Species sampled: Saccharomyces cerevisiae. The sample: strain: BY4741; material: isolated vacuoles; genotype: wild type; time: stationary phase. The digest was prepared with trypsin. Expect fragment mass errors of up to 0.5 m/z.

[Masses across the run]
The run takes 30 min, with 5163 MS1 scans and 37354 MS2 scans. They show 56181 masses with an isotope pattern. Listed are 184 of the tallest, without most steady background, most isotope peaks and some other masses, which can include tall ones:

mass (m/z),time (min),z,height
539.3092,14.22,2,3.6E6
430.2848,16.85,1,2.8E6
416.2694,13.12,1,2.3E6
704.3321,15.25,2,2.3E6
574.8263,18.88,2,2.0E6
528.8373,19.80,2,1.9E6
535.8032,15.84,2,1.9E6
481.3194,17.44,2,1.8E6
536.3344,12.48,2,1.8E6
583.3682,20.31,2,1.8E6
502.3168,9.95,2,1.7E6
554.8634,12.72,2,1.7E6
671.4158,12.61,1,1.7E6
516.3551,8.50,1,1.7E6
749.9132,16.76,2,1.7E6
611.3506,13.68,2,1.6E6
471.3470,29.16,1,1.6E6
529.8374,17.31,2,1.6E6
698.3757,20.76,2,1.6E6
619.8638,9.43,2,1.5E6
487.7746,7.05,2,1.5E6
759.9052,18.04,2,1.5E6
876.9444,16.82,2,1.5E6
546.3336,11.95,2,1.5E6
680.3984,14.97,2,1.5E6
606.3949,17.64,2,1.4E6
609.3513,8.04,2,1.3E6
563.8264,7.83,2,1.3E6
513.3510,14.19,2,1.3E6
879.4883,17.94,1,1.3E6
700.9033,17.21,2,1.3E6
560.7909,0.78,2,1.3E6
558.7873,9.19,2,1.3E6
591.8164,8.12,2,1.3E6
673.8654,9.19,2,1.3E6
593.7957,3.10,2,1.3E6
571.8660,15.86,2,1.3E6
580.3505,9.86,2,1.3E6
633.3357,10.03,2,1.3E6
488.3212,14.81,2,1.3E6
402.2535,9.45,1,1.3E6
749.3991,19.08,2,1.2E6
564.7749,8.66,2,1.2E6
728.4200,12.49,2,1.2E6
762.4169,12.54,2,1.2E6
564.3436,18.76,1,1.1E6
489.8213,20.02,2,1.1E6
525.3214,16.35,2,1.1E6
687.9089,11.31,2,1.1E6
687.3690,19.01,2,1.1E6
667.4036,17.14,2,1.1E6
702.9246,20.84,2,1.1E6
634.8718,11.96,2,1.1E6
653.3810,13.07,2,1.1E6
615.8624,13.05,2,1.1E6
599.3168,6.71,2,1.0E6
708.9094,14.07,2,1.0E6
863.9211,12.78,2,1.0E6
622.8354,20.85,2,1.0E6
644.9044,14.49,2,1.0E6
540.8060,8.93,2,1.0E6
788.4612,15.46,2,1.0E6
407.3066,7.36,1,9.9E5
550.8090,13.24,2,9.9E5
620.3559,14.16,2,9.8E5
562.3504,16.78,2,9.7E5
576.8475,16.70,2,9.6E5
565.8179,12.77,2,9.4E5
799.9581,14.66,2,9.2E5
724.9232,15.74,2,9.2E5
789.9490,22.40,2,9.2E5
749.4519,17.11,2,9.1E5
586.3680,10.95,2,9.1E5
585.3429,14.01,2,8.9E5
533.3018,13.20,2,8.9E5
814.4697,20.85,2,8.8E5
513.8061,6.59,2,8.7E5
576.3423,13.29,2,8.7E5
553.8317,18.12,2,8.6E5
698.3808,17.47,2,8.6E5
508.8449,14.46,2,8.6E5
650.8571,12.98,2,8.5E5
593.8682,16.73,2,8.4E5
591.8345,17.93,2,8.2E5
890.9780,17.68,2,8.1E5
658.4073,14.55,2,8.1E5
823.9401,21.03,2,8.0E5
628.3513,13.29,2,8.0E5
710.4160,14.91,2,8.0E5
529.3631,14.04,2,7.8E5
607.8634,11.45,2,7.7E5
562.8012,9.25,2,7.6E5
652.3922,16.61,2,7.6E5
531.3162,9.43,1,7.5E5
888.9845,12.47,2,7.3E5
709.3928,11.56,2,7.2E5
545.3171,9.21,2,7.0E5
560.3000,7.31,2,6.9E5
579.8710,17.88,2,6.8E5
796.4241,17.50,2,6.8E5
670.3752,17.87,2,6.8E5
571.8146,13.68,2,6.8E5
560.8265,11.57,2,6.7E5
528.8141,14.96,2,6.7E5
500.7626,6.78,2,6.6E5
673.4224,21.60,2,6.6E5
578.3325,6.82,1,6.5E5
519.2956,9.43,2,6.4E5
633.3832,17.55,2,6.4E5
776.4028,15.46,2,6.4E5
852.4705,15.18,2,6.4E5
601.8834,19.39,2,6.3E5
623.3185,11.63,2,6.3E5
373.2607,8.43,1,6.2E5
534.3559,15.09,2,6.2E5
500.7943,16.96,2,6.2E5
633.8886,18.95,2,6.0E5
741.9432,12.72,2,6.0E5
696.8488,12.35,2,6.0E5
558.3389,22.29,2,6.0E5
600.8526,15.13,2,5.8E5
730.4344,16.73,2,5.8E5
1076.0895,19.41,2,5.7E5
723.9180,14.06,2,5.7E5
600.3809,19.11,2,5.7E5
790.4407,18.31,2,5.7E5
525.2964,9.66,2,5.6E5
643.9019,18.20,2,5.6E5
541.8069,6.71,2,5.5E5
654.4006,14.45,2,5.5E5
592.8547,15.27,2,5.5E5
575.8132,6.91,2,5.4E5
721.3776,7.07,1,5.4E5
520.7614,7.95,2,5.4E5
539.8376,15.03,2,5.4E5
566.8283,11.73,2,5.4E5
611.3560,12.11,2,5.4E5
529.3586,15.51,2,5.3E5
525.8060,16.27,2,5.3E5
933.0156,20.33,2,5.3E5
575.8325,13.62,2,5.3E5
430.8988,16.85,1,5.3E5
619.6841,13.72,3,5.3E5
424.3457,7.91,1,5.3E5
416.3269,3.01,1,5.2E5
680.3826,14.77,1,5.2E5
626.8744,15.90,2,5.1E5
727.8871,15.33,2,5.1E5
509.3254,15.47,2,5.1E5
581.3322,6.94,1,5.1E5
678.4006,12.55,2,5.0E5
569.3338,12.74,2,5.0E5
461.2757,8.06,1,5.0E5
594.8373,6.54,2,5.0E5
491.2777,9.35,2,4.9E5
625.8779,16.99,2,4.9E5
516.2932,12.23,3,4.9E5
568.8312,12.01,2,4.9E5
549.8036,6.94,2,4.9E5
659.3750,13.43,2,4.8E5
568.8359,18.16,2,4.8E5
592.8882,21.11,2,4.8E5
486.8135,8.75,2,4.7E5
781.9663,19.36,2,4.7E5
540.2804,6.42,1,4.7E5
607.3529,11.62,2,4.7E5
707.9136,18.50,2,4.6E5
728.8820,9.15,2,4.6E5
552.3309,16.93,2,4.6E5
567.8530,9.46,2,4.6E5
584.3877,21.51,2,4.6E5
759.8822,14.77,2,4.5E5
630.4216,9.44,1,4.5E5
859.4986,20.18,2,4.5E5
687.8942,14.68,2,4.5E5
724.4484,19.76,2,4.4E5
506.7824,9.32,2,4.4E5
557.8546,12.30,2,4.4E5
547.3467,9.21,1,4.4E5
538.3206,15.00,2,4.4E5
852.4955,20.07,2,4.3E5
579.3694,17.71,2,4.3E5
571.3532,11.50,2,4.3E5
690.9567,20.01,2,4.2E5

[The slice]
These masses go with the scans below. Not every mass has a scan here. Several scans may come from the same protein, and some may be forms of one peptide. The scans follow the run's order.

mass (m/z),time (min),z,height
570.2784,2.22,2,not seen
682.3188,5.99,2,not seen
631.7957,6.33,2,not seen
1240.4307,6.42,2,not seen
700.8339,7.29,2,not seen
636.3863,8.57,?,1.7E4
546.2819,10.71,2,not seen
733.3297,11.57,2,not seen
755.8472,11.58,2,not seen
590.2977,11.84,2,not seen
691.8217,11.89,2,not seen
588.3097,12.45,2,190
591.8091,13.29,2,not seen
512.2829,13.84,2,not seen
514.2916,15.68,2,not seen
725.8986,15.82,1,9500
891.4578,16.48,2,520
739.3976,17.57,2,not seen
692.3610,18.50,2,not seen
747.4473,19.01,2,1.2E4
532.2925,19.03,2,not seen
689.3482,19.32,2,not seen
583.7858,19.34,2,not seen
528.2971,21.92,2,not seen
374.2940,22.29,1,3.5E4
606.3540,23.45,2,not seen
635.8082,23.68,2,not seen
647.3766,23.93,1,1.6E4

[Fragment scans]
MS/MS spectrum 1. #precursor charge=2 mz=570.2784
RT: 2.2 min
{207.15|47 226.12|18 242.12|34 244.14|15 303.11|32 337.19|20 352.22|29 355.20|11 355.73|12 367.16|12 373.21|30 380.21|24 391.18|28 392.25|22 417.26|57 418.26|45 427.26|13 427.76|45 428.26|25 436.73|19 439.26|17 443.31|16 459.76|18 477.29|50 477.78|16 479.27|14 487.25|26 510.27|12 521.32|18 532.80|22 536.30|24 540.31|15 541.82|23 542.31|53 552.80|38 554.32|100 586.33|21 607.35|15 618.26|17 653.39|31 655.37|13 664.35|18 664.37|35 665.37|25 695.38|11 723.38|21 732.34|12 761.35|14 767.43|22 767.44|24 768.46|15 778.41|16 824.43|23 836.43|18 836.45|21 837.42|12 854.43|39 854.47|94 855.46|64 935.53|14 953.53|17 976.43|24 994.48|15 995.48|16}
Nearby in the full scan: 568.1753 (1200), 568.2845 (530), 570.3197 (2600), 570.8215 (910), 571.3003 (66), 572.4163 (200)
Candidate peptides:
  GEVSGGVHGANR 0.99
Protein: Fumarate reductase 2 (OSM1, P21375) (or a close relative)
Annotation: 417.26 y4; 554.32 y5; 653.39 y6; 355.73 y7++; 767.44 y8; 854.47 y9; 427.76 y9++; 953.53 y10; 477.29 y10++; 541.82 y11++; 373.21 b4; 487.25 b6; 586.33 b7; 723.38 b8; 536.30 y5-H2O; 836.45 y9-H2O; 935.53 y10-H2O; 355.20 b4-H2O; 768.46 y8 13C; 855.46 y9 13C

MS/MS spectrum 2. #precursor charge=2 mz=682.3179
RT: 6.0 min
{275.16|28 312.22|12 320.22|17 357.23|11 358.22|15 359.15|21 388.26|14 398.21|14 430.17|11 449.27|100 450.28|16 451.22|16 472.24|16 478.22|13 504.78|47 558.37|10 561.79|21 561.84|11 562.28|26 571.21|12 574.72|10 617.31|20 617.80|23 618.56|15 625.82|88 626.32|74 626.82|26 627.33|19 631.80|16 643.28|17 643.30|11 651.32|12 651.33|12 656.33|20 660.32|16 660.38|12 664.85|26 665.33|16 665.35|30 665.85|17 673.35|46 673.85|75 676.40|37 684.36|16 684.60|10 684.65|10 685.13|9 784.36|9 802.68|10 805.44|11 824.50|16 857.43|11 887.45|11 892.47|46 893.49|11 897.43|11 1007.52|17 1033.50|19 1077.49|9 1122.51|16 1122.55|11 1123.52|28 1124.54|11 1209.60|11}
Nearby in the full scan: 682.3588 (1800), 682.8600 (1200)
Candidate peptides:
  IQDDSENIHHR 0.99
Protein: Major facilitator superfamily domain-containing protein YCR023C (YCR023C, P25351)
Annotation: 312.22 y2; 449.27 y3; 562.28 y4; 676.40 y5; 805.44 y6; 892.47 y7; 1007.52 y8; 1122.51 y9; 561.79 y9++; 625.82 y10++; 357.23 b3; 472.24 b4; 784.36 b7-H2O; 897.43 b8-H2O; 660.32 a6; 887.45 a8; 673.35 precursor-H2O++; 450.28 y3 13C; 893.49 y7 13C

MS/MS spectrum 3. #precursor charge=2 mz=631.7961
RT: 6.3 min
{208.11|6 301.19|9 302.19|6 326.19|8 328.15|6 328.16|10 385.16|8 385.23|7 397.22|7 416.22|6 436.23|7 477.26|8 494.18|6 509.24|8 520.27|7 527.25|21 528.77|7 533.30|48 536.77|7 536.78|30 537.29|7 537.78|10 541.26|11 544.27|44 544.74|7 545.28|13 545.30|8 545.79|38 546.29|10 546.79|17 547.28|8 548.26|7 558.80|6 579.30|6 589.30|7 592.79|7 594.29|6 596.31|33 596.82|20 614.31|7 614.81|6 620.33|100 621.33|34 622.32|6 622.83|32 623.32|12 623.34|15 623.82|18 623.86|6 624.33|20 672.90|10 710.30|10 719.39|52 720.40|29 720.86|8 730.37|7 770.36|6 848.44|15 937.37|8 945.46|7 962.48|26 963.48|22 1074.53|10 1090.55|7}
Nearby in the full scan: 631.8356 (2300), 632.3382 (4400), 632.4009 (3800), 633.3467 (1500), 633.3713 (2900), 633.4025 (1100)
Candidate peptides:
  ATQNEVSGEEAK 0.99
Protein: NADP-specific glutamate dehydrogenase 1 (GDH1, P07262)
Annotation: 533.30 y5; 620.33 y6; 719.39 y7; 848.44 y8; 962.48 y9; 1090.55 y10; 545.79 y10++; 596.31 y11++; 301.19 b3; 544.27 b5; 730.37 b7; 945.46 y9-NH3; 536.78 y10-H2O++; 397.22 b4-H2O; 527.25 b5-NH3; 770.36 b8-NH3; 622.83 precursor-H2O++; 621.33 y6 13C; 720.40 y7 13C

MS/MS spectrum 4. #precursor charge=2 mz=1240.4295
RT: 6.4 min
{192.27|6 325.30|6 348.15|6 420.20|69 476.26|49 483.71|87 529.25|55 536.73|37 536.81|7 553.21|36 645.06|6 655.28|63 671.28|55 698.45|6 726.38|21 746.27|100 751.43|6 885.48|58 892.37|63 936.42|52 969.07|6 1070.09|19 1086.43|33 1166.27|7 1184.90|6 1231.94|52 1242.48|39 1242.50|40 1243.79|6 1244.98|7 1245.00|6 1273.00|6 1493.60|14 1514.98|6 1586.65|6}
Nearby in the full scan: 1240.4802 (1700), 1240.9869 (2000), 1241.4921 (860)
Candidate peptides: none found

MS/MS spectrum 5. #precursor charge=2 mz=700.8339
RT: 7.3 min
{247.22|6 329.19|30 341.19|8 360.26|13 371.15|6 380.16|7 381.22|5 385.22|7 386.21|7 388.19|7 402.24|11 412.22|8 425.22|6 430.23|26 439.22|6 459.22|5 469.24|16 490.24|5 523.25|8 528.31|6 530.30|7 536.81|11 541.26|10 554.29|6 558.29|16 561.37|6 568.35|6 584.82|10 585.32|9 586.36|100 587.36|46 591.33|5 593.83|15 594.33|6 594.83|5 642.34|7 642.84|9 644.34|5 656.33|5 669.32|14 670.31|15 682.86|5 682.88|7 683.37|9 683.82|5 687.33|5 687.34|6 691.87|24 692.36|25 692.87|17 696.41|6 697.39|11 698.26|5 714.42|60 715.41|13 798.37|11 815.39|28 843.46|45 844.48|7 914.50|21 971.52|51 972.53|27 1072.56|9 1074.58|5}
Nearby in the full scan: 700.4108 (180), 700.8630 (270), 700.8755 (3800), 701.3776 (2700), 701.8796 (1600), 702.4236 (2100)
Candidate peptides:
  VDNTGAEQPENVK 0.99
Protein: Importin subunit beta-1 (KAP95, Q06142)
Annotation: 360.26 y3; 586.36 y5; 714.42 y6; 843.46 y7; 914.50 y8; 971.52 y9; 1072.56 y10; 536.81 y10++; 593.83 y11++; 329.19 b3; 430.23 b4; 558.29 b6; 687.34 b7; 815.39 b8; 568.35 y5-H2O; 696.41 y6-H2O; 697.39 y6-NH3; 584.82 y11-H2O++; 412.22 b4-H2O; 469.24 b5-H2O; 541.26 b6-NH3; 669.32 b7-H2O; 670.31 b7-NH3; 798.37 b8-NH3; 402.24 a4; 459.22 a5; 530.30 a6; 691.87 precursor-H2O++; 587.36 y5 13C; 698.26 y6-NH3 13C; 715.41 y6 13C; 844.48 y7 13C; 972.53 y9 13C

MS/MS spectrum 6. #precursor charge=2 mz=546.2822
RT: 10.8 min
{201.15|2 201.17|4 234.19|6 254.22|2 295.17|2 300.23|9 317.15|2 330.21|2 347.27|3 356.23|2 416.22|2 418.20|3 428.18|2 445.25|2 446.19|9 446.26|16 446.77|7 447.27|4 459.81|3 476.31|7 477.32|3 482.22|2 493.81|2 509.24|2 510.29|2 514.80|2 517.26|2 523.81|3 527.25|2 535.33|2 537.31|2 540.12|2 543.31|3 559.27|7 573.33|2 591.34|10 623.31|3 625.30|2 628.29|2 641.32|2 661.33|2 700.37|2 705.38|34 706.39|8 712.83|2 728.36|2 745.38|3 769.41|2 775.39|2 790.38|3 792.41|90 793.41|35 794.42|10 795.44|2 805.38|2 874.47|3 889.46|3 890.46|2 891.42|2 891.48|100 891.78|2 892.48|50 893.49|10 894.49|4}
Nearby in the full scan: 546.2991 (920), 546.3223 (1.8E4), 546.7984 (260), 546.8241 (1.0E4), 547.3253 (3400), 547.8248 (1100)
Candidate peptides:
  SIVSNDELSK 0.99
Protein: Cell wall protein ECM33 (ECM33, P38248)
Annotation: 234.19 y2; 347.27 y3; 476.31 y4; 591.34 y5; 705.38 y6; 792.41 y7; 891.48 y8; 446.26 y8++; 201.17 b2; 300.23 b3; 745.38 b7; 330.21 y3-NH3; 874.47 y8-NH3; 728.36 b7-NH3; 706.39 y6 13C; 793.41 y7 13C

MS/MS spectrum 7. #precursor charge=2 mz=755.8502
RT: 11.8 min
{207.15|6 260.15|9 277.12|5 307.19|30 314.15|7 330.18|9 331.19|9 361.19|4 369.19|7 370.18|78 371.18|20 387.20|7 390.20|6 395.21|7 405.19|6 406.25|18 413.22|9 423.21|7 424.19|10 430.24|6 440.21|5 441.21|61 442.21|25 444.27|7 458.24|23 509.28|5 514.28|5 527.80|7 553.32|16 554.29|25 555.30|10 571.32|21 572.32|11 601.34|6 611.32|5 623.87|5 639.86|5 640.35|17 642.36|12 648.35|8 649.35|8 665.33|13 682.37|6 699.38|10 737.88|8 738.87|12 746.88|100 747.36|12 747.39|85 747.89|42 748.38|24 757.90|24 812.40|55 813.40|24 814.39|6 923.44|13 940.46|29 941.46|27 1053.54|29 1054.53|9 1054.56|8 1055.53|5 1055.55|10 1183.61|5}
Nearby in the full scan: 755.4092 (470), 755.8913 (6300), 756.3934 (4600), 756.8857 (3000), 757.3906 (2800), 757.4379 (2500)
Candidate peptides:
  QSNGAIQGDSFVC[Carbamidomethyl]K 0.99
Protein: Cell wall protein ECM33 (ECM33, P38248)
Annotation: 307.19 y2; 406.25 y3; 640.35 y5; 812.40 y7; 940.46 y8; 1053.54 y9; 648.35 y12++; 330.18 b3; 387.20 b4; 458.24 b5; 571.32 b6; 699.38 b7; 923.44 y8-NH3; 369.19 b4-H2O; 370.18 b4-NH3; 440.21 b5-H2O; 441.21 b5-NH3; 554.29 b6-NH3; 682.37 b7-NH3; 430.24 a5; 553.32 y4 or b6-H2O; 746.88 precursor-H2O++; 371.18 b4-NH3 13C; 442.21 b5-NH3 13C; 555.30 b6-NH3 13C; 572.32 b6 13C; 813.40 y7 13C; 1054.53 y9 13C

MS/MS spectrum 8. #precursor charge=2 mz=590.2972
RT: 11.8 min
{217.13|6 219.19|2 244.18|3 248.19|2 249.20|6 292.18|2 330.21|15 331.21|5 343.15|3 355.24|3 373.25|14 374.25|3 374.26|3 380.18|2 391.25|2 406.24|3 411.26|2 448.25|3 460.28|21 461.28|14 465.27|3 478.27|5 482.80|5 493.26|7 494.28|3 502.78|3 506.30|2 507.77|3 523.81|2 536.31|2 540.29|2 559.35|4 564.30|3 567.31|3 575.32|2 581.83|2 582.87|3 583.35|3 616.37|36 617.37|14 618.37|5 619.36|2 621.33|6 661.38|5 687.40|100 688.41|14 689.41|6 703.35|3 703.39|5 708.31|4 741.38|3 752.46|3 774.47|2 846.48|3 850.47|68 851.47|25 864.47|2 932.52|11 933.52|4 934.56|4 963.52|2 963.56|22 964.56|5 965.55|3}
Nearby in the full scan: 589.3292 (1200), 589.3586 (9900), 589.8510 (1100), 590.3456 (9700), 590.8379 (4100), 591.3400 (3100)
Candidate peptides:
  SELYAGVSPEK 0.99
Protein: eIF-2-alpha kinase activator GCN1 (GCN1, P33892)
Annotation: 373.25 y3; 460.28 y4; 559.35 y5; 616.37 y6; 687.40 y7; 850.47 y8; 963.56 y9; 217.13 b2; 330.21 b3; 493.26 b4; 564.30 b5; 621.33 b6; 355.24 y3-H2O; 465.27 a4; 536.31 a5; 374.25 y3 13C; 617.37 y6 13C; 688.41 y7 13C; 851.47 y8 13C; 964.56 y9 13C

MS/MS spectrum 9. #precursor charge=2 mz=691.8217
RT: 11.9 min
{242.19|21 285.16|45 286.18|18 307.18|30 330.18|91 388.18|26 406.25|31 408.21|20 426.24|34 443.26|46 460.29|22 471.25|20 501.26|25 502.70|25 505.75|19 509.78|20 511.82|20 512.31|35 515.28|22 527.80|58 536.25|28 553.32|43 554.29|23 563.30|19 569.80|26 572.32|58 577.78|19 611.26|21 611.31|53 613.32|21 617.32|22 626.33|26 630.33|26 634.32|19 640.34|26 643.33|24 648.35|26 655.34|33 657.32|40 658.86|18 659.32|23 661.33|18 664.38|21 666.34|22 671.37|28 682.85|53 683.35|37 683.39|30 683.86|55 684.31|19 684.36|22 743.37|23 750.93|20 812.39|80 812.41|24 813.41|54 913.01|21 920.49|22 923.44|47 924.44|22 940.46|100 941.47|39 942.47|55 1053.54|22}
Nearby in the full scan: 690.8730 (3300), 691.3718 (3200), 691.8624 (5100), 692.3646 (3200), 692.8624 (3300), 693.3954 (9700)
Relative to scan 7, the neutral mass is about 128.06 Da lighter. Recurring here: scan 7's y2, y3, y5, y7, y8, y9 and y12++. Moved by the same mass: that scan's b5 to 330.18 (b4 here), b6 to 443.26 (b5 here).
Candidate peptides:
  SNGAIQGDSFVC[Carbamidomethyl]K 0.99
Protein: Cell wall protein ECM33 (ECM33, P38248)
Annotation: 307.18 y2; 406.25 y3; 553.32 y4; 640.34 y5; 812.39 y7; 940.46 y8; 1053.54 y9; 648.35 y12++; 330.18 b4; 443.26 b5; 743.37 b8; 388.18 y3-H2O; 536.25 y4-NH3; 242.19 b3-NH3; 426.24 b5-NH3; 611.31 b7-NH3; 682.85 precursor-H2O++; 941.47 y8 13C

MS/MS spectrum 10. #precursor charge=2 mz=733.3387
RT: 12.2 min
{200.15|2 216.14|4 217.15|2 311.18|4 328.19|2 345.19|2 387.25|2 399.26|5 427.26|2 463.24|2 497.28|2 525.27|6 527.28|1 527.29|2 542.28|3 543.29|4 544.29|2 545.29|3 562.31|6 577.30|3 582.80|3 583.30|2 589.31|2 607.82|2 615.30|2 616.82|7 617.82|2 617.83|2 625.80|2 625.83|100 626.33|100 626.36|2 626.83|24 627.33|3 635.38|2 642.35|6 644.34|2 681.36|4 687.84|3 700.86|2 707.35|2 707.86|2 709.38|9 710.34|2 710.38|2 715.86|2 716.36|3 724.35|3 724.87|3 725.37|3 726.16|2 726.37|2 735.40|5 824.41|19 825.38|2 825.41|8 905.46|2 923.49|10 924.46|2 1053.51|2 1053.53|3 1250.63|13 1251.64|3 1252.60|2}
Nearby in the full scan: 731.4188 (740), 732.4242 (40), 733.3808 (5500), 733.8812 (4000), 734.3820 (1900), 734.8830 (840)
Candidate peptides:
  SQPTEVDFSHYR 0.99
Protein: ATP synthase subunit d, mitochondrial (ATP7, P30902)
Annotation: 562.31 y4; 709.38 y5; 824.41 y6; 923.49 y7; 577.30 y9++; 1250.63 y10; 625.83 y10++; 216.14 b2; 543.29 b5; 642.35 b6; 545.29 y4-NH3; 525.27 b5-H2O; 724.35 precursor-H2O++; 710.34 y5 13C; 825.38 y6 13C; 924.46 y7 13C; 1251.64 y10 13C

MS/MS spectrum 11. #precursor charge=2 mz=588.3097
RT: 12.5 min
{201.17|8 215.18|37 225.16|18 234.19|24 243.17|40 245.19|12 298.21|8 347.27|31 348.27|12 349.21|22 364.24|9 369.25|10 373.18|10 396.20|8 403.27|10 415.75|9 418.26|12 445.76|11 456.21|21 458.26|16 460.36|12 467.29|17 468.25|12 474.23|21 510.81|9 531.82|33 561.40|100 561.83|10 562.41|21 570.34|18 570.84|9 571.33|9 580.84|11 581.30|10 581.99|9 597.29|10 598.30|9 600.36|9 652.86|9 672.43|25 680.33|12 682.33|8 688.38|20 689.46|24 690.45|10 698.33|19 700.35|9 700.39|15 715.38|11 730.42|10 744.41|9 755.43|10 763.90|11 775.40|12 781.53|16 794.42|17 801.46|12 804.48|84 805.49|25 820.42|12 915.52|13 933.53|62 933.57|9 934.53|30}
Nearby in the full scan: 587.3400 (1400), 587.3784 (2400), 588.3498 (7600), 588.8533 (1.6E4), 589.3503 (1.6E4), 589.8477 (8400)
Candidate peptides:
  ELEDQTIISK 0.99
Protein: Plasma membrane-associated coenzyme Q6 reductase PGA3 (PGA3, Q12746)
Annotation: 234.19 y2; 347.27 y3; 460.36 y4; 561.40 y5; 689.46 y6; 804.48 y7; 933.53 y8; 467.29 y8++; 243.17 b2; 672.43 y6-NH3; 915.52 y8-H2O; 225.16 b2-H2O; 597.29 b5-H2O; 698.33 b6-H2O; 215.18 a2; 690.45 y6 13C; 805.49 y7 13C

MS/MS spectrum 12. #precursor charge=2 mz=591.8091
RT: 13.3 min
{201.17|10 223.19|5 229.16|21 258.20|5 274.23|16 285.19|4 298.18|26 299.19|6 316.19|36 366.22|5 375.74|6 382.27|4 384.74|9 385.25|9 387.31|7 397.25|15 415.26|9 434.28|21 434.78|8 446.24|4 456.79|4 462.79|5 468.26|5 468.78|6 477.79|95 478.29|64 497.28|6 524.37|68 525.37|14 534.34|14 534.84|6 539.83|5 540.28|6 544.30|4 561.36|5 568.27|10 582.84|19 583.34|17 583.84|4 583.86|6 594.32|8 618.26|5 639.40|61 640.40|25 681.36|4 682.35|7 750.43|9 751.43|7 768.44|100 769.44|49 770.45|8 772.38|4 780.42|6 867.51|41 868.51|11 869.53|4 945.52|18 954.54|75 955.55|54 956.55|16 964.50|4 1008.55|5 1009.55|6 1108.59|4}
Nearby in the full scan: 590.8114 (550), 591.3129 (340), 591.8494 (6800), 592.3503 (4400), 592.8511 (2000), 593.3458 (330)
Candidate peptides:
  DISVEDHLVR 0.99
Protein: Sterol esterase TGL1 (TGL1, P34163)
Annotation: 274.23 y2; 524.37 y4; 639.40 y5; 768.44 y6; 384.74 y6++; 867.51 y7; 434.28 y7++; 954.54 y8; 477.79 y8++; 534.34 y9++; 229.16 b2; 316.19 b3; 415.26 b4; 544.30 b5; 1008.55 b9; 750.43 y6-H2O; 298.18 b3-H2O; 397.25 b4-H2O; 201.17 a2; 582.84 precursor-H2O++; 525.37 y4 13C; 640.40 y5 13C; 769.44 y6 13C; 868.51 y7 13C; 955.55 y8 13C

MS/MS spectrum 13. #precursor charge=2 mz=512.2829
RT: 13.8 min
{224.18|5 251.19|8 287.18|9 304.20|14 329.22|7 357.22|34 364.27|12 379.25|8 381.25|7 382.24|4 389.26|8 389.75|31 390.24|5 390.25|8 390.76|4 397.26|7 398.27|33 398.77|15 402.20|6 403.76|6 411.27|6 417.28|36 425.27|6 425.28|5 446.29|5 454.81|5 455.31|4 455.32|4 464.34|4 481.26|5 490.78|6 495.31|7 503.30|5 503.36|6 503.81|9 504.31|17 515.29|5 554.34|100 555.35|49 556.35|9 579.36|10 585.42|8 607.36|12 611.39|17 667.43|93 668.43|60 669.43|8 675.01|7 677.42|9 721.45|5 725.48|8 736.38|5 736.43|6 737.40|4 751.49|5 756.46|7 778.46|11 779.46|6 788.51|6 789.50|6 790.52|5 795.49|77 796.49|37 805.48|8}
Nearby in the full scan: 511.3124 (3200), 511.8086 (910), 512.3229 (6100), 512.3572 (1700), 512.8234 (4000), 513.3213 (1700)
Candidate peptides:
  DIQLHLER 0.99
Protein: SAGA complex/transcription factor TFIID complex subunit TAF12 (TAF12, Q03761)
Annotation: 304.20 y2; 417.28 y3; 554.34 y4; 667.43 y5; 795.49 y6; 398.27 y6++; 454.81 y7++; 357.22 b3; 607.36 b5; 287.18 y2-NH3; 778.46 y6-NH3; 329.22 a3; 579.36 a5; 555.35 y4 13C; 779.46 y6-NH3 13C; 796.49 y6 13C

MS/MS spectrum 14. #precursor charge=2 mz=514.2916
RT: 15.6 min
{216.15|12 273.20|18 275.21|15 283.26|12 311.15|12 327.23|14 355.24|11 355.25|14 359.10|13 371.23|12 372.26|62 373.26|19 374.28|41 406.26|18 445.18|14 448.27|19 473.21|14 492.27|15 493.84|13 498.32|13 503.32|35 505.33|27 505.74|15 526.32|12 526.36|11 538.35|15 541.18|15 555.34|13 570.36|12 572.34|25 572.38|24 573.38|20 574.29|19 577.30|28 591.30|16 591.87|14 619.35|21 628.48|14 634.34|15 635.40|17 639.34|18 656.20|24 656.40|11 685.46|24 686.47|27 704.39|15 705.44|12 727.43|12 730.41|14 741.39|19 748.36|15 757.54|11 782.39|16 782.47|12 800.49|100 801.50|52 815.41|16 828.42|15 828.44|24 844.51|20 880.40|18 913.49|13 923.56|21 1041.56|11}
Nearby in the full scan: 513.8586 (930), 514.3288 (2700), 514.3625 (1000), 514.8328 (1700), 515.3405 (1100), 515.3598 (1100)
Candidate peptides:
  NIDLSLPQK 0.99
Protein: ADP-ribosylation factor GTPase-activating protein GCS1 (GCS1, P35197)
Annotation: 275.21 y2; 372.26 y3; 572.34 y5; 685.46 y6; 800.49 y7; 913.49 y8; 656.40 b6; 355.25 y3-NH3; 555.34 y5-NH3; 782.47 y7-H2O; 526.32 b5-NH3; 639.34 b6-NH3; 505.33 precursor-H2O++; 373.26 y3 13C; 801.50 y7 13C

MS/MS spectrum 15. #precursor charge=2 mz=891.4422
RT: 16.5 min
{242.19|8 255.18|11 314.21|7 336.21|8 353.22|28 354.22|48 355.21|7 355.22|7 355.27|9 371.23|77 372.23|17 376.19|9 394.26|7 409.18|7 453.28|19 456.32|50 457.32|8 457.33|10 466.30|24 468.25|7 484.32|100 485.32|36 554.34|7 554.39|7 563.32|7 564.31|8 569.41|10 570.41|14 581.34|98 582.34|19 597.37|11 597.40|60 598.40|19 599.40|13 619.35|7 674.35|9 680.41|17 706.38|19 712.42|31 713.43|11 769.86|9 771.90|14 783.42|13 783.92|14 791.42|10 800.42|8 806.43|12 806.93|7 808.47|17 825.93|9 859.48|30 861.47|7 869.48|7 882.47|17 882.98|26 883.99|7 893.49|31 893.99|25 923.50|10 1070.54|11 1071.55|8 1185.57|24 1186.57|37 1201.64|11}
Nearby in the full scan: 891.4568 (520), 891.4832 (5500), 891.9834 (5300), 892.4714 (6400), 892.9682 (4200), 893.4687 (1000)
Candidate peptides:
  LGAELIDM[Oxidation]DQVQVHPT 0.99
Protein: Fumarate reductase 2 (OSM1, P21375)
Annotation: 354.22 y3; 453.28 y4; 581.34 y5; 680.41 y6; 808.47 y7; 923.50 y8; 1070.54 y9; 1185.57 y10; 706.38 y12++; 806.43 y14++; 242.19 b3; 371.23 b4; 484.32 b5; 597.40 b6; 712.42 b7; 859.48 b8; 1201.64 b11; 783.42 b14++; 336.21 y3-H2O; 563.32 y5-H2O; 564.31 y5-NH3; 791.42 y7-NH3; 353.22 b4-H2O; 466.30 b5-H2O; 456.32 a5; 569.41 a6; 882.47 precursor-H2O++; 355.21 y3 13C; 372.23 b4 13C; 485.32 b5 13C; 582.34 y5 13C; 598.40 b6 13C; 713.43 b7 13C; 1071.55 y9 13C

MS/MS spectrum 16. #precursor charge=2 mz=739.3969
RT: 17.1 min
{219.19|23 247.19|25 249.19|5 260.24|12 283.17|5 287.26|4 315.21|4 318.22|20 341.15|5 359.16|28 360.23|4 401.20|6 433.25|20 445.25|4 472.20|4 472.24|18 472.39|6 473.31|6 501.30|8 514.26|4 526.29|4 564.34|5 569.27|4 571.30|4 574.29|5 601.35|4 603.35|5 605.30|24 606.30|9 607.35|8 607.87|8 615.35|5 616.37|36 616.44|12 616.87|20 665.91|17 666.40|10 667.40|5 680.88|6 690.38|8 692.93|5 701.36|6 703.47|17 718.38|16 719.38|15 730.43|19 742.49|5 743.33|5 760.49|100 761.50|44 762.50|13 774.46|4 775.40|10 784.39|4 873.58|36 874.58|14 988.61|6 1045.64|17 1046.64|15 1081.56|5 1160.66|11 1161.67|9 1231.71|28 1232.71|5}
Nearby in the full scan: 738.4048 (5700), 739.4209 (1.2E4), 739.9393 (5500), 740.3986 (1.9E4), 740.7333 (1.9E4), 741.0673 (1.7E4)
Candidate peptides:
  FVADGDIGSGSVIIK 0.99
Protein: Proliferating cell nuclear antigen (POL30, P15873)
Annotation: 260.24 y2; 472.39 y4; 616.37 y6; 703.47 y7; 760.49 y8; 873.58 y9; 988.61 y10; 1045.64 y11; 1160.66 y12; 1231.71 y13; 665.91 y14++; 247.19 b2; 318.22 b3; 433.25 b4; 605.30 b6; 718.38 b7; 775.40 b8; 742.49 y8-H2O; 472.24 b5-H2O; 701.36 b7-NH3; 219.19 a2; 690.38 a7; 730.43 precursor-H2O++; 606.30 b6 13C; 761.50 y8 13C; 874.58 y9 13C; 1161.67 y12 13C; 1232.71 y13 13C

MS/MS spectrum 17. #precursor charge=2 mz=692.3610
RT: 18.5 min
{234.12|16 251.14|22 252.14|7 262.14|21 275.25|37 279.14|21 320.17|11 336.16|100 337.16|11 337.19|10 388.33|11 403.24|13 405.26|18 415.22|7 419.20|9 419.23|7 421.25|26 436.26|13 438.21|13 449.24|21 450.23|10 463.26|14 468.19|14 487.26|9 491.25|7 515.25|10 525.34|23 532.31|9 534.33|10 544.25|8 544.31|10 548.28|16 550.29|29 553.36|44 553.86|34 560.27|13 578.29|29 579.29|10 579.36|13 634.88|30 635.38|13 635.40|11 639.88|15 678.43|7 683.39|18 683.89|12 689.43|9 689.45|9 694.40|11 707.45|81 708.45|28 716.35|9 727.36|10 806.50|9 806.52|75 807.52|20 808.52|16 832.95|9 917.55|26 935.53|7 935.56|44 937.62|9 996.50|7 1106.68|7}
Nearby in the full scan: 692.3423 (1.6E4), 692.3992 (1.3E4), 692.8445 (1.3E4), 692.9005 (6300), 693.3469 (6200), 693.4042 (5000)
Candidate peptides:
  DYGLEVGDFIKK 0.99
Protein: Major facilitator superfamily domain-containing protein YCR023C (YCR023C, P25351)
Annotation: 275.25 y2; 388.33 y3; 707.45 y6; 806.52 y7; 935.56 y8; 553.36 y10++; 634.88 y11++; 279.14 b2; 336.16 b3; 449.24 b4; 578.29 b5; 996.50 b9; 689.43 y6-H2O; 917.55 y8-H2O; 560.27 b5-H2O; 716.35 b7-H2O; 251.14 a2; 421.25 a4; 550.29 a5; 683.39 precursor-H2O++; 579.29 b5 13C; 708.45 y6 13C; 807.52 y7 13C

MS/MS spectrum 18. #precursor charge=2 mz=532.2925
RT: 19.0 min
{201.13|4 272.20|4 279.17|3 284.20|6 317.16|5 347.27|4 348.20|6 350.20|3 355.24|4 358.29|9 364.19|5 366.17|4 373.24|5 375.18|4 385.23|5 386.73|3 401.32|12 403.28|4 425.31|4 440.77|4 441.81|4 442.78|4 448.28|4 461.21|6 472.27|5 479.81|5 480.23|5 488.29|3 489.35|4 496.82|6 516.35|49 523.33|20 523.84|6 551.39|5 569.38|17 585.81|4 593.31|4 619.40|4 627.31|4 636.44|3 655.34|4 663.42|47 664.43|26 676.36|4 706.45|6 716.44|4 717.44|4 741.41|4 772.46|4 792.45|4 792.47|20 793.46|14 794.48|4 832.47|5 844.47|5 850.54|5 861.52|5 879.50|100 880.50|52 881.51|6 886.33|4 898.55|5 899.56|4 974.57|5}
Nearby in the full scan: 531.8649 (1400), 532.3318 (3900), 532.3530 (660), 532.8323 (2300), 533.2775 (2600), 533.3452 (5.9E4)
Candidate peptides:
  ALSEFDIIR 0.99
Protein: eIF-2-alpha kinase activator GCN1 (GCN1, P33892)
Annotation: 401.32 y3; 516.35 y4; 663.42 y5; 792.47 y6; 879.50 y7; 272.20 b3; 974.57 y8-H2O; 373.24 a4; 523.33 precursor-H2O++; 664.43 y5 13C; 793.46 y6 13C; 880.50 y7 13C

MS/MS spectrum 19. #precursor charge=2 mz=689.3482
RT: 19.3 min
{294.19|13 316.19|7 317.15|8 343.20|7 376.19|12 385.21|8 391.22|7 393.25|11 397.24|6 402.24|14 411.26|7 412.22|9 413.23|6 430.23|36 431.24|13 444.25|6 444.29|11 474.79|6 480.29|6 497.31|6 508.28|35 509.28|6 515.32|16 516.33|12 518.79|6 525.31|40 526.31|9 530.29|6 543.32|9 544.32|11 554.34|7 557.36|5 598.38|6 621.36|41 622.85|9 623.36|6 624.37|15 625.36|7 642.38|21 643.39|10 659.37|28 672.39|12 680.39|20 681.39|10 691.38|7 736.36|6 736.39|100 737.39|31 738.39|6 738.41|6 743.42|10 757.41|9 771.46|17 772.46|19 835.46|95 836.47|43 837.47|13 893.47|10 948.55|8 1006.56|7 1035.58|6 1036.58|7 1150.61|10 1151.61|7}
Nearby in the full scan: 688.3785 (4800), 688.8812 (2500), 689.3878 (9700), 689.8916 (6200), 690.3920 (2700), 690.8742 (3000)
Candidate peptides:
  GGIDSLVDIDVM[Oxidation]K 0.99
Protein: Sterol esterase TGL1 (TGL1, P34163)
Annotation: 294.19 y2; 393.25 y3; 508.28 y4; 621.36 y5; 736.39 y6; 835.46 y7; 948.55 y8; 474.79 y8++; 1035.58 y9; 1150.61 y10; 343.20 b4; 430.23 b5; 543.32 b6; 642.38 b7; 757.41 b8; 376.19 y3-NH3; 623.36 y11-H2O++; 412.22 b5-H2O; 525.31 b6-H2O; 624.37 b7-H2O; 402.24 a5; 515.32 a6; 680.39 precursor-H2O++; 431.24 b5 13C; 509.28 y4 13C; 526.31 b6-H2O 13C; 643.39 b7 13C; 737.39 y6 13C; 836.47 y7 13C; 1151.61 y10 13C

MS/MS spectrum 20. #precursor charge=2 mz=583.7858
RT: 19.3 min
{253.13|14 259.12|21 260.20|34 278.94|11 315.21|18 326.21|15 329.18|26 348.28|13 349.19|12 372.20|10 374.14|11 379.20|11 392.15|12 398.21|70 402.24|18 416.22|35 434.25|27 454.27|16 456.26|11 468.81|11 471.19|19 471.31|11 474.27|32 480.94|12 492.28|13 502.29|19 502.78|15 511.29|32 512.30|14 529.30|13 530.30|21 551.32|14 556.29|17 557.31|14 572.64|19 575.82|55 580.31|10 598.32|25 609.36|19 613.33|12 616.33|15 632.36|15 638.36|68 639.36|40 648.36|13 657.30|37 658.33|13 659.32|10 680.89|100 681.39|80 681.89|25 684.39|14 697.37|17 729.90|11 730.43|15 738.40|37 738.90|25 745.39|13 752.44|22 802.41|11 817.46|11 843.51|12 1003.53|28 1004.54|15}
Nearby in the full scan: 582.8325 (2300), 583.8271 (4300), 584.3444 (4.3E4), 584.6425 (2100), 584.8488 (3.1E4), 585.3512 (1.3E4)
Candidate peptides:
  DVNSISFGSLQ 0.98
Protein: Cell wall protein ECM33 (ECM33, P38248)
Annotation: 260.20 y2; 551.32 y5; 638.36 y6; 329.18 b3; 416.22 b4; 529.30 b5; 616.33 b6; 398.21 b4-H2O; 511.29 b5-H2O; 598.32 b6-H2O; 745.39 b7-H2O; 802.41 b8-H2O; 1003.53 b10-NH3; 1004.54 b10-NH3 13C

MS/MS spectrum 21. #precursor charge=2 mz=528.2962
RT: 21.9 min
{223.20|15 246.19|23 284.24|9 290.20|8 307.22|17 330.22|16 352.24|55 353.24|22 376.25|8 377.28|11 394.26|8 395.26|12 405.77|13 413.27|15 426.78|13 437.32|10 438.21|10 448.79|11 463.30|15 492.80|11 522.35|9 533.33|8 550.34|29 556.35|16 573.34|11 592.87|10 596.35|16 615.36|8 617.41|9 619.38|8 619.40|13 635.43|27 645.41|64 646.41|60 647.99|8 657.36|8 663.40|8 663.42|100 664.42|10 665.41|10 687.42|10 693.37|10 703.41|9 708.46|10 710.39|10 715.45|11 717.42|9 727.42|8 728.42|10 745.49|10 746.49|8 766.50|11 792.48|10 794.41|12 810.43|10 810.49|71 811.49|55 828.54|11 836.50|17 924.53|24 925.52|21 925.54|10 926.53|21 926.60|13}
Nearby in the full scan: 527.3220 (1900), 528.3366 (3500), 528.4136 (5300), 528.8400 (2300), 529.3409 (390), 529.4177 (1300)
Candidate peptides:
  TLHPTLFNL 0.99
Protein: Sterol esterase TGL1 (TGL1, P34163)
Annotation: 246.19 y2; 352.24 b3; 550.34 b5; 663.42 b6; 810.49 b7; 924.53 b8; 376.25 y3-NH3; 687.42 y6-NH3; 533.33 b5-NH3; 645.41 b6-H2O; 792.48 b7-H2O; 664.42 b6 13C

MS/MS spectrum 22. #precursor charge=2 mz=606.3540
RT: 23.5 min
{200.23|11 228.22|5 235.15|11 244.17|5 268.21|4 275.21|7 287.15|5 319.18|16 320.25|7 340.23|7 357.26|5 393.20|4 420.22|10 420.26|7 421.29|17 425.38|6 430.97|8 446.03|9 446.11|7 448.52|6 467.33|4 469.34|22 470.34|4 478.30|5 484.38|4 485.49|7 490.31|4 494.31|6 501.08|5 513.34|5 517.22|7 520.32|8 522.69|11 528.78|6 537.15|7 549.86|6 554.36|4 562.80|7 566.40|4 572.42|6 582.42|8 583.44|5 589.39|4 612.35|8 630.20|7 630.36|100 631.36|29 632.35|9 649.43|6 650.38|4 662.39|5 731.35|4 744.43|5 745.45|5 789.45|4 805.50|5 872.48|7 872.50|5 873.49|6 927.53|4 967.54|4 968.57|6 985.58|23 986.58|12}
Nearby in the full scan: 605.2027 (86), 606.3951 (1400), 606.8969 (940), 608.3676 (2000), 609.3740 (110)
Candidate peptides:
  ILIEIPLTHY 0.99
Protein: eIF-2-alpha kinase activator GCN1 (GCN1, P33892)
Annotation: 319.18 y2; 420.22 y3; 630.36 y5; 872.48 y7; 985.58 y8; 549.86 y9++; 340.23 b3; 469.34 b4; 582.42 b5; 612.35 y5-H2O; 967.54 y8-H2O; 470.34 b4 13C; 631.36 y5 13C; 986.58 y8 13C

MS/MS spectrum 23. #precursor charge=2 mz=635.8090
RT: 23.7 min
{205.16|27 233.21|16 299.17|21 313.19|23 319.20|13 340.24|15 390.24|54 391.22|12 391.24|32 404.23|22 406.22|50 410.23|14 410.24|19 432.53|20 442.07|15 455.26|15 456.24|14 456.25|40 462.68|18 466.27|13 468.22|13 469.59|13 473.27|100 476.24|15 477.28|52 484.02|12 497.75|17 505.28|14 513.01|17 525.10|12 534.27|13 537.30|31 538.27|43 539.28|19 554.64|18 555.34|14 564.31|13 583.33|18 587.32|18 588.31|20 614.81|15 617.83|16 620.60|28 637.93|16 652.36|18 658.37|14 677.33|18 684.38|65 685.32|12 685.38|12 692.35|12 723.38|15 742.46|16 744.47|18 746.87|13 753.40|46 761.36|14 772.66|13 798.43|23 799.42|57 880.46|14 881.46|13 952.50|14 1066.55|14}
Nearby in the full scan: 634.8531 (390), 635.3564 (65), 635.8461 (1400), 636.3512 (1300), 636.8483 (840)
Candidate peptides:
  FIEFFNPGNVS 0.99
Protein: Sterol esterase TGL1 (TGL1, P34163)
Annotation: 205.16 y2; 319.20 y3; 473.27 y5; 587.32 y6; 881.46 y8; 390.24 b3; 537.30 b4; 684.38 b5; 798.43 b6; 952.50 b8; 1066.55 b9; 455.26 y5-H2O; 456.25 y5-NH3; 233.21 a2; 391.22 b3 13C; 685.32 b5 13C

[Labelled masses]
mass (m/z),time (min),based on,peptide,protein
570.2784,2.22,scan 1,GEVSGGVHGANR,OSM1 (or a close relative)
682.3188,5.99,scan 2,IQDDSENIHHR,YCR023C
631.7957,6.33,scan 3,ATQNEVSGEEAK,GDH1
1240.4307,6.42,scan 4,unassigned,-
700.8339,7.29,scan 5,VDNTGAEQPENVK,KAP95
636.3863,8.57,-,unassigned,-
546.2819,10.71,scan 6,SIVSNDELSK,ECM33
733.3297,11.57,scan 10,SQPTEVDFSHYR,ATP7
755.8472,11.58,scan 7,QSNGAIQGDSFVC[Carbamidomethyl]K,ECM33
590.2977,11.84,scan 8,SELYAGVSPEK,GCN1
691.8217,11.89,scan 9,SNGAIQGDSFVC[Carbamidomethyl]K,ECM33
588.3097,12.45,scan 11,ELEDQTIISK,PGA3
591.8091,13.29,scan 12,DISVEDHLVR,TGL1
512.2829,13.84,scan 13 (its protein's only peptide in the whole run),DIQLHLER,TAF12 (rests on one peptide)
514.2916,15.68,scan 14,NIDLSLPQK,GCS1
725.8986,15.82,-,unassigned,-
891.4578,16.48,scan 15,LGAELIDM[Oxidation]DQVQVHPT,OSM1
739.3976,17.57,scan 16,FVADGDIGSGSVIIK,POL30
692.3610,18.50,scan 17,DYGLEVGDFIKK,YCR023C
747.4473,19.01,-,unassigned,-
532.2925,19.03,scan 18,ALSEFDIIR,GCN1
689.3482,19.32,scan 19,GGIDSLVDIDVM[Oxidation]K,TGL1
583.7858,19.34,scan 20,DVNSISFGSLQ,ECM33
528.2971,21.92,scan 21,TLHPTLFNL,TGL1
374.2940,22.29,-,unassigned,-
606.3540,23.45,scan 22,ILIEIPLTHY,GCN1
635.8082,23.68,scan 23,FIEFFNPGNVS,TGL1
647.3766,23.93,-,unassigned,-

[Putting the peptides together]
- Scans 1 and 15: 2 peptides of Fumarate reductase 2 (OSM1, P21375). These scans cover residues 268-283 and 466-477 of its 501 residues. 1 of the peptides could also come from a close relative.
- Scans 2 and 17: 2 peptides of Major facilitator superfamily domain-containing protein YCR023C (YCR023C, P25351). These scans cover residues 232-243 and 259-269 of its 611 residues.
- Scans 6, 7, 9 and 20: 4 peptides of Cell wall protein ECM33 (ECM33, P38248). These scans cover residues 214-224, 253-262 and 338-351 of its 429 residues.
- Scans 8, 18 and 22: 3 peptides of eIF-2-alpha kinase activator GCN1 (GCN1, P33892). These scans cover residues 312-322, 400-409 and 1362-1370 of its 2672 residues.
- Scans 12, 19, 21 and 23: 4 peptides of Sterol esterase TGL1 (TGL1, P34163). These scans cover residues 74-83, 271-279, 366-378 and 416-426 of its 548 residues.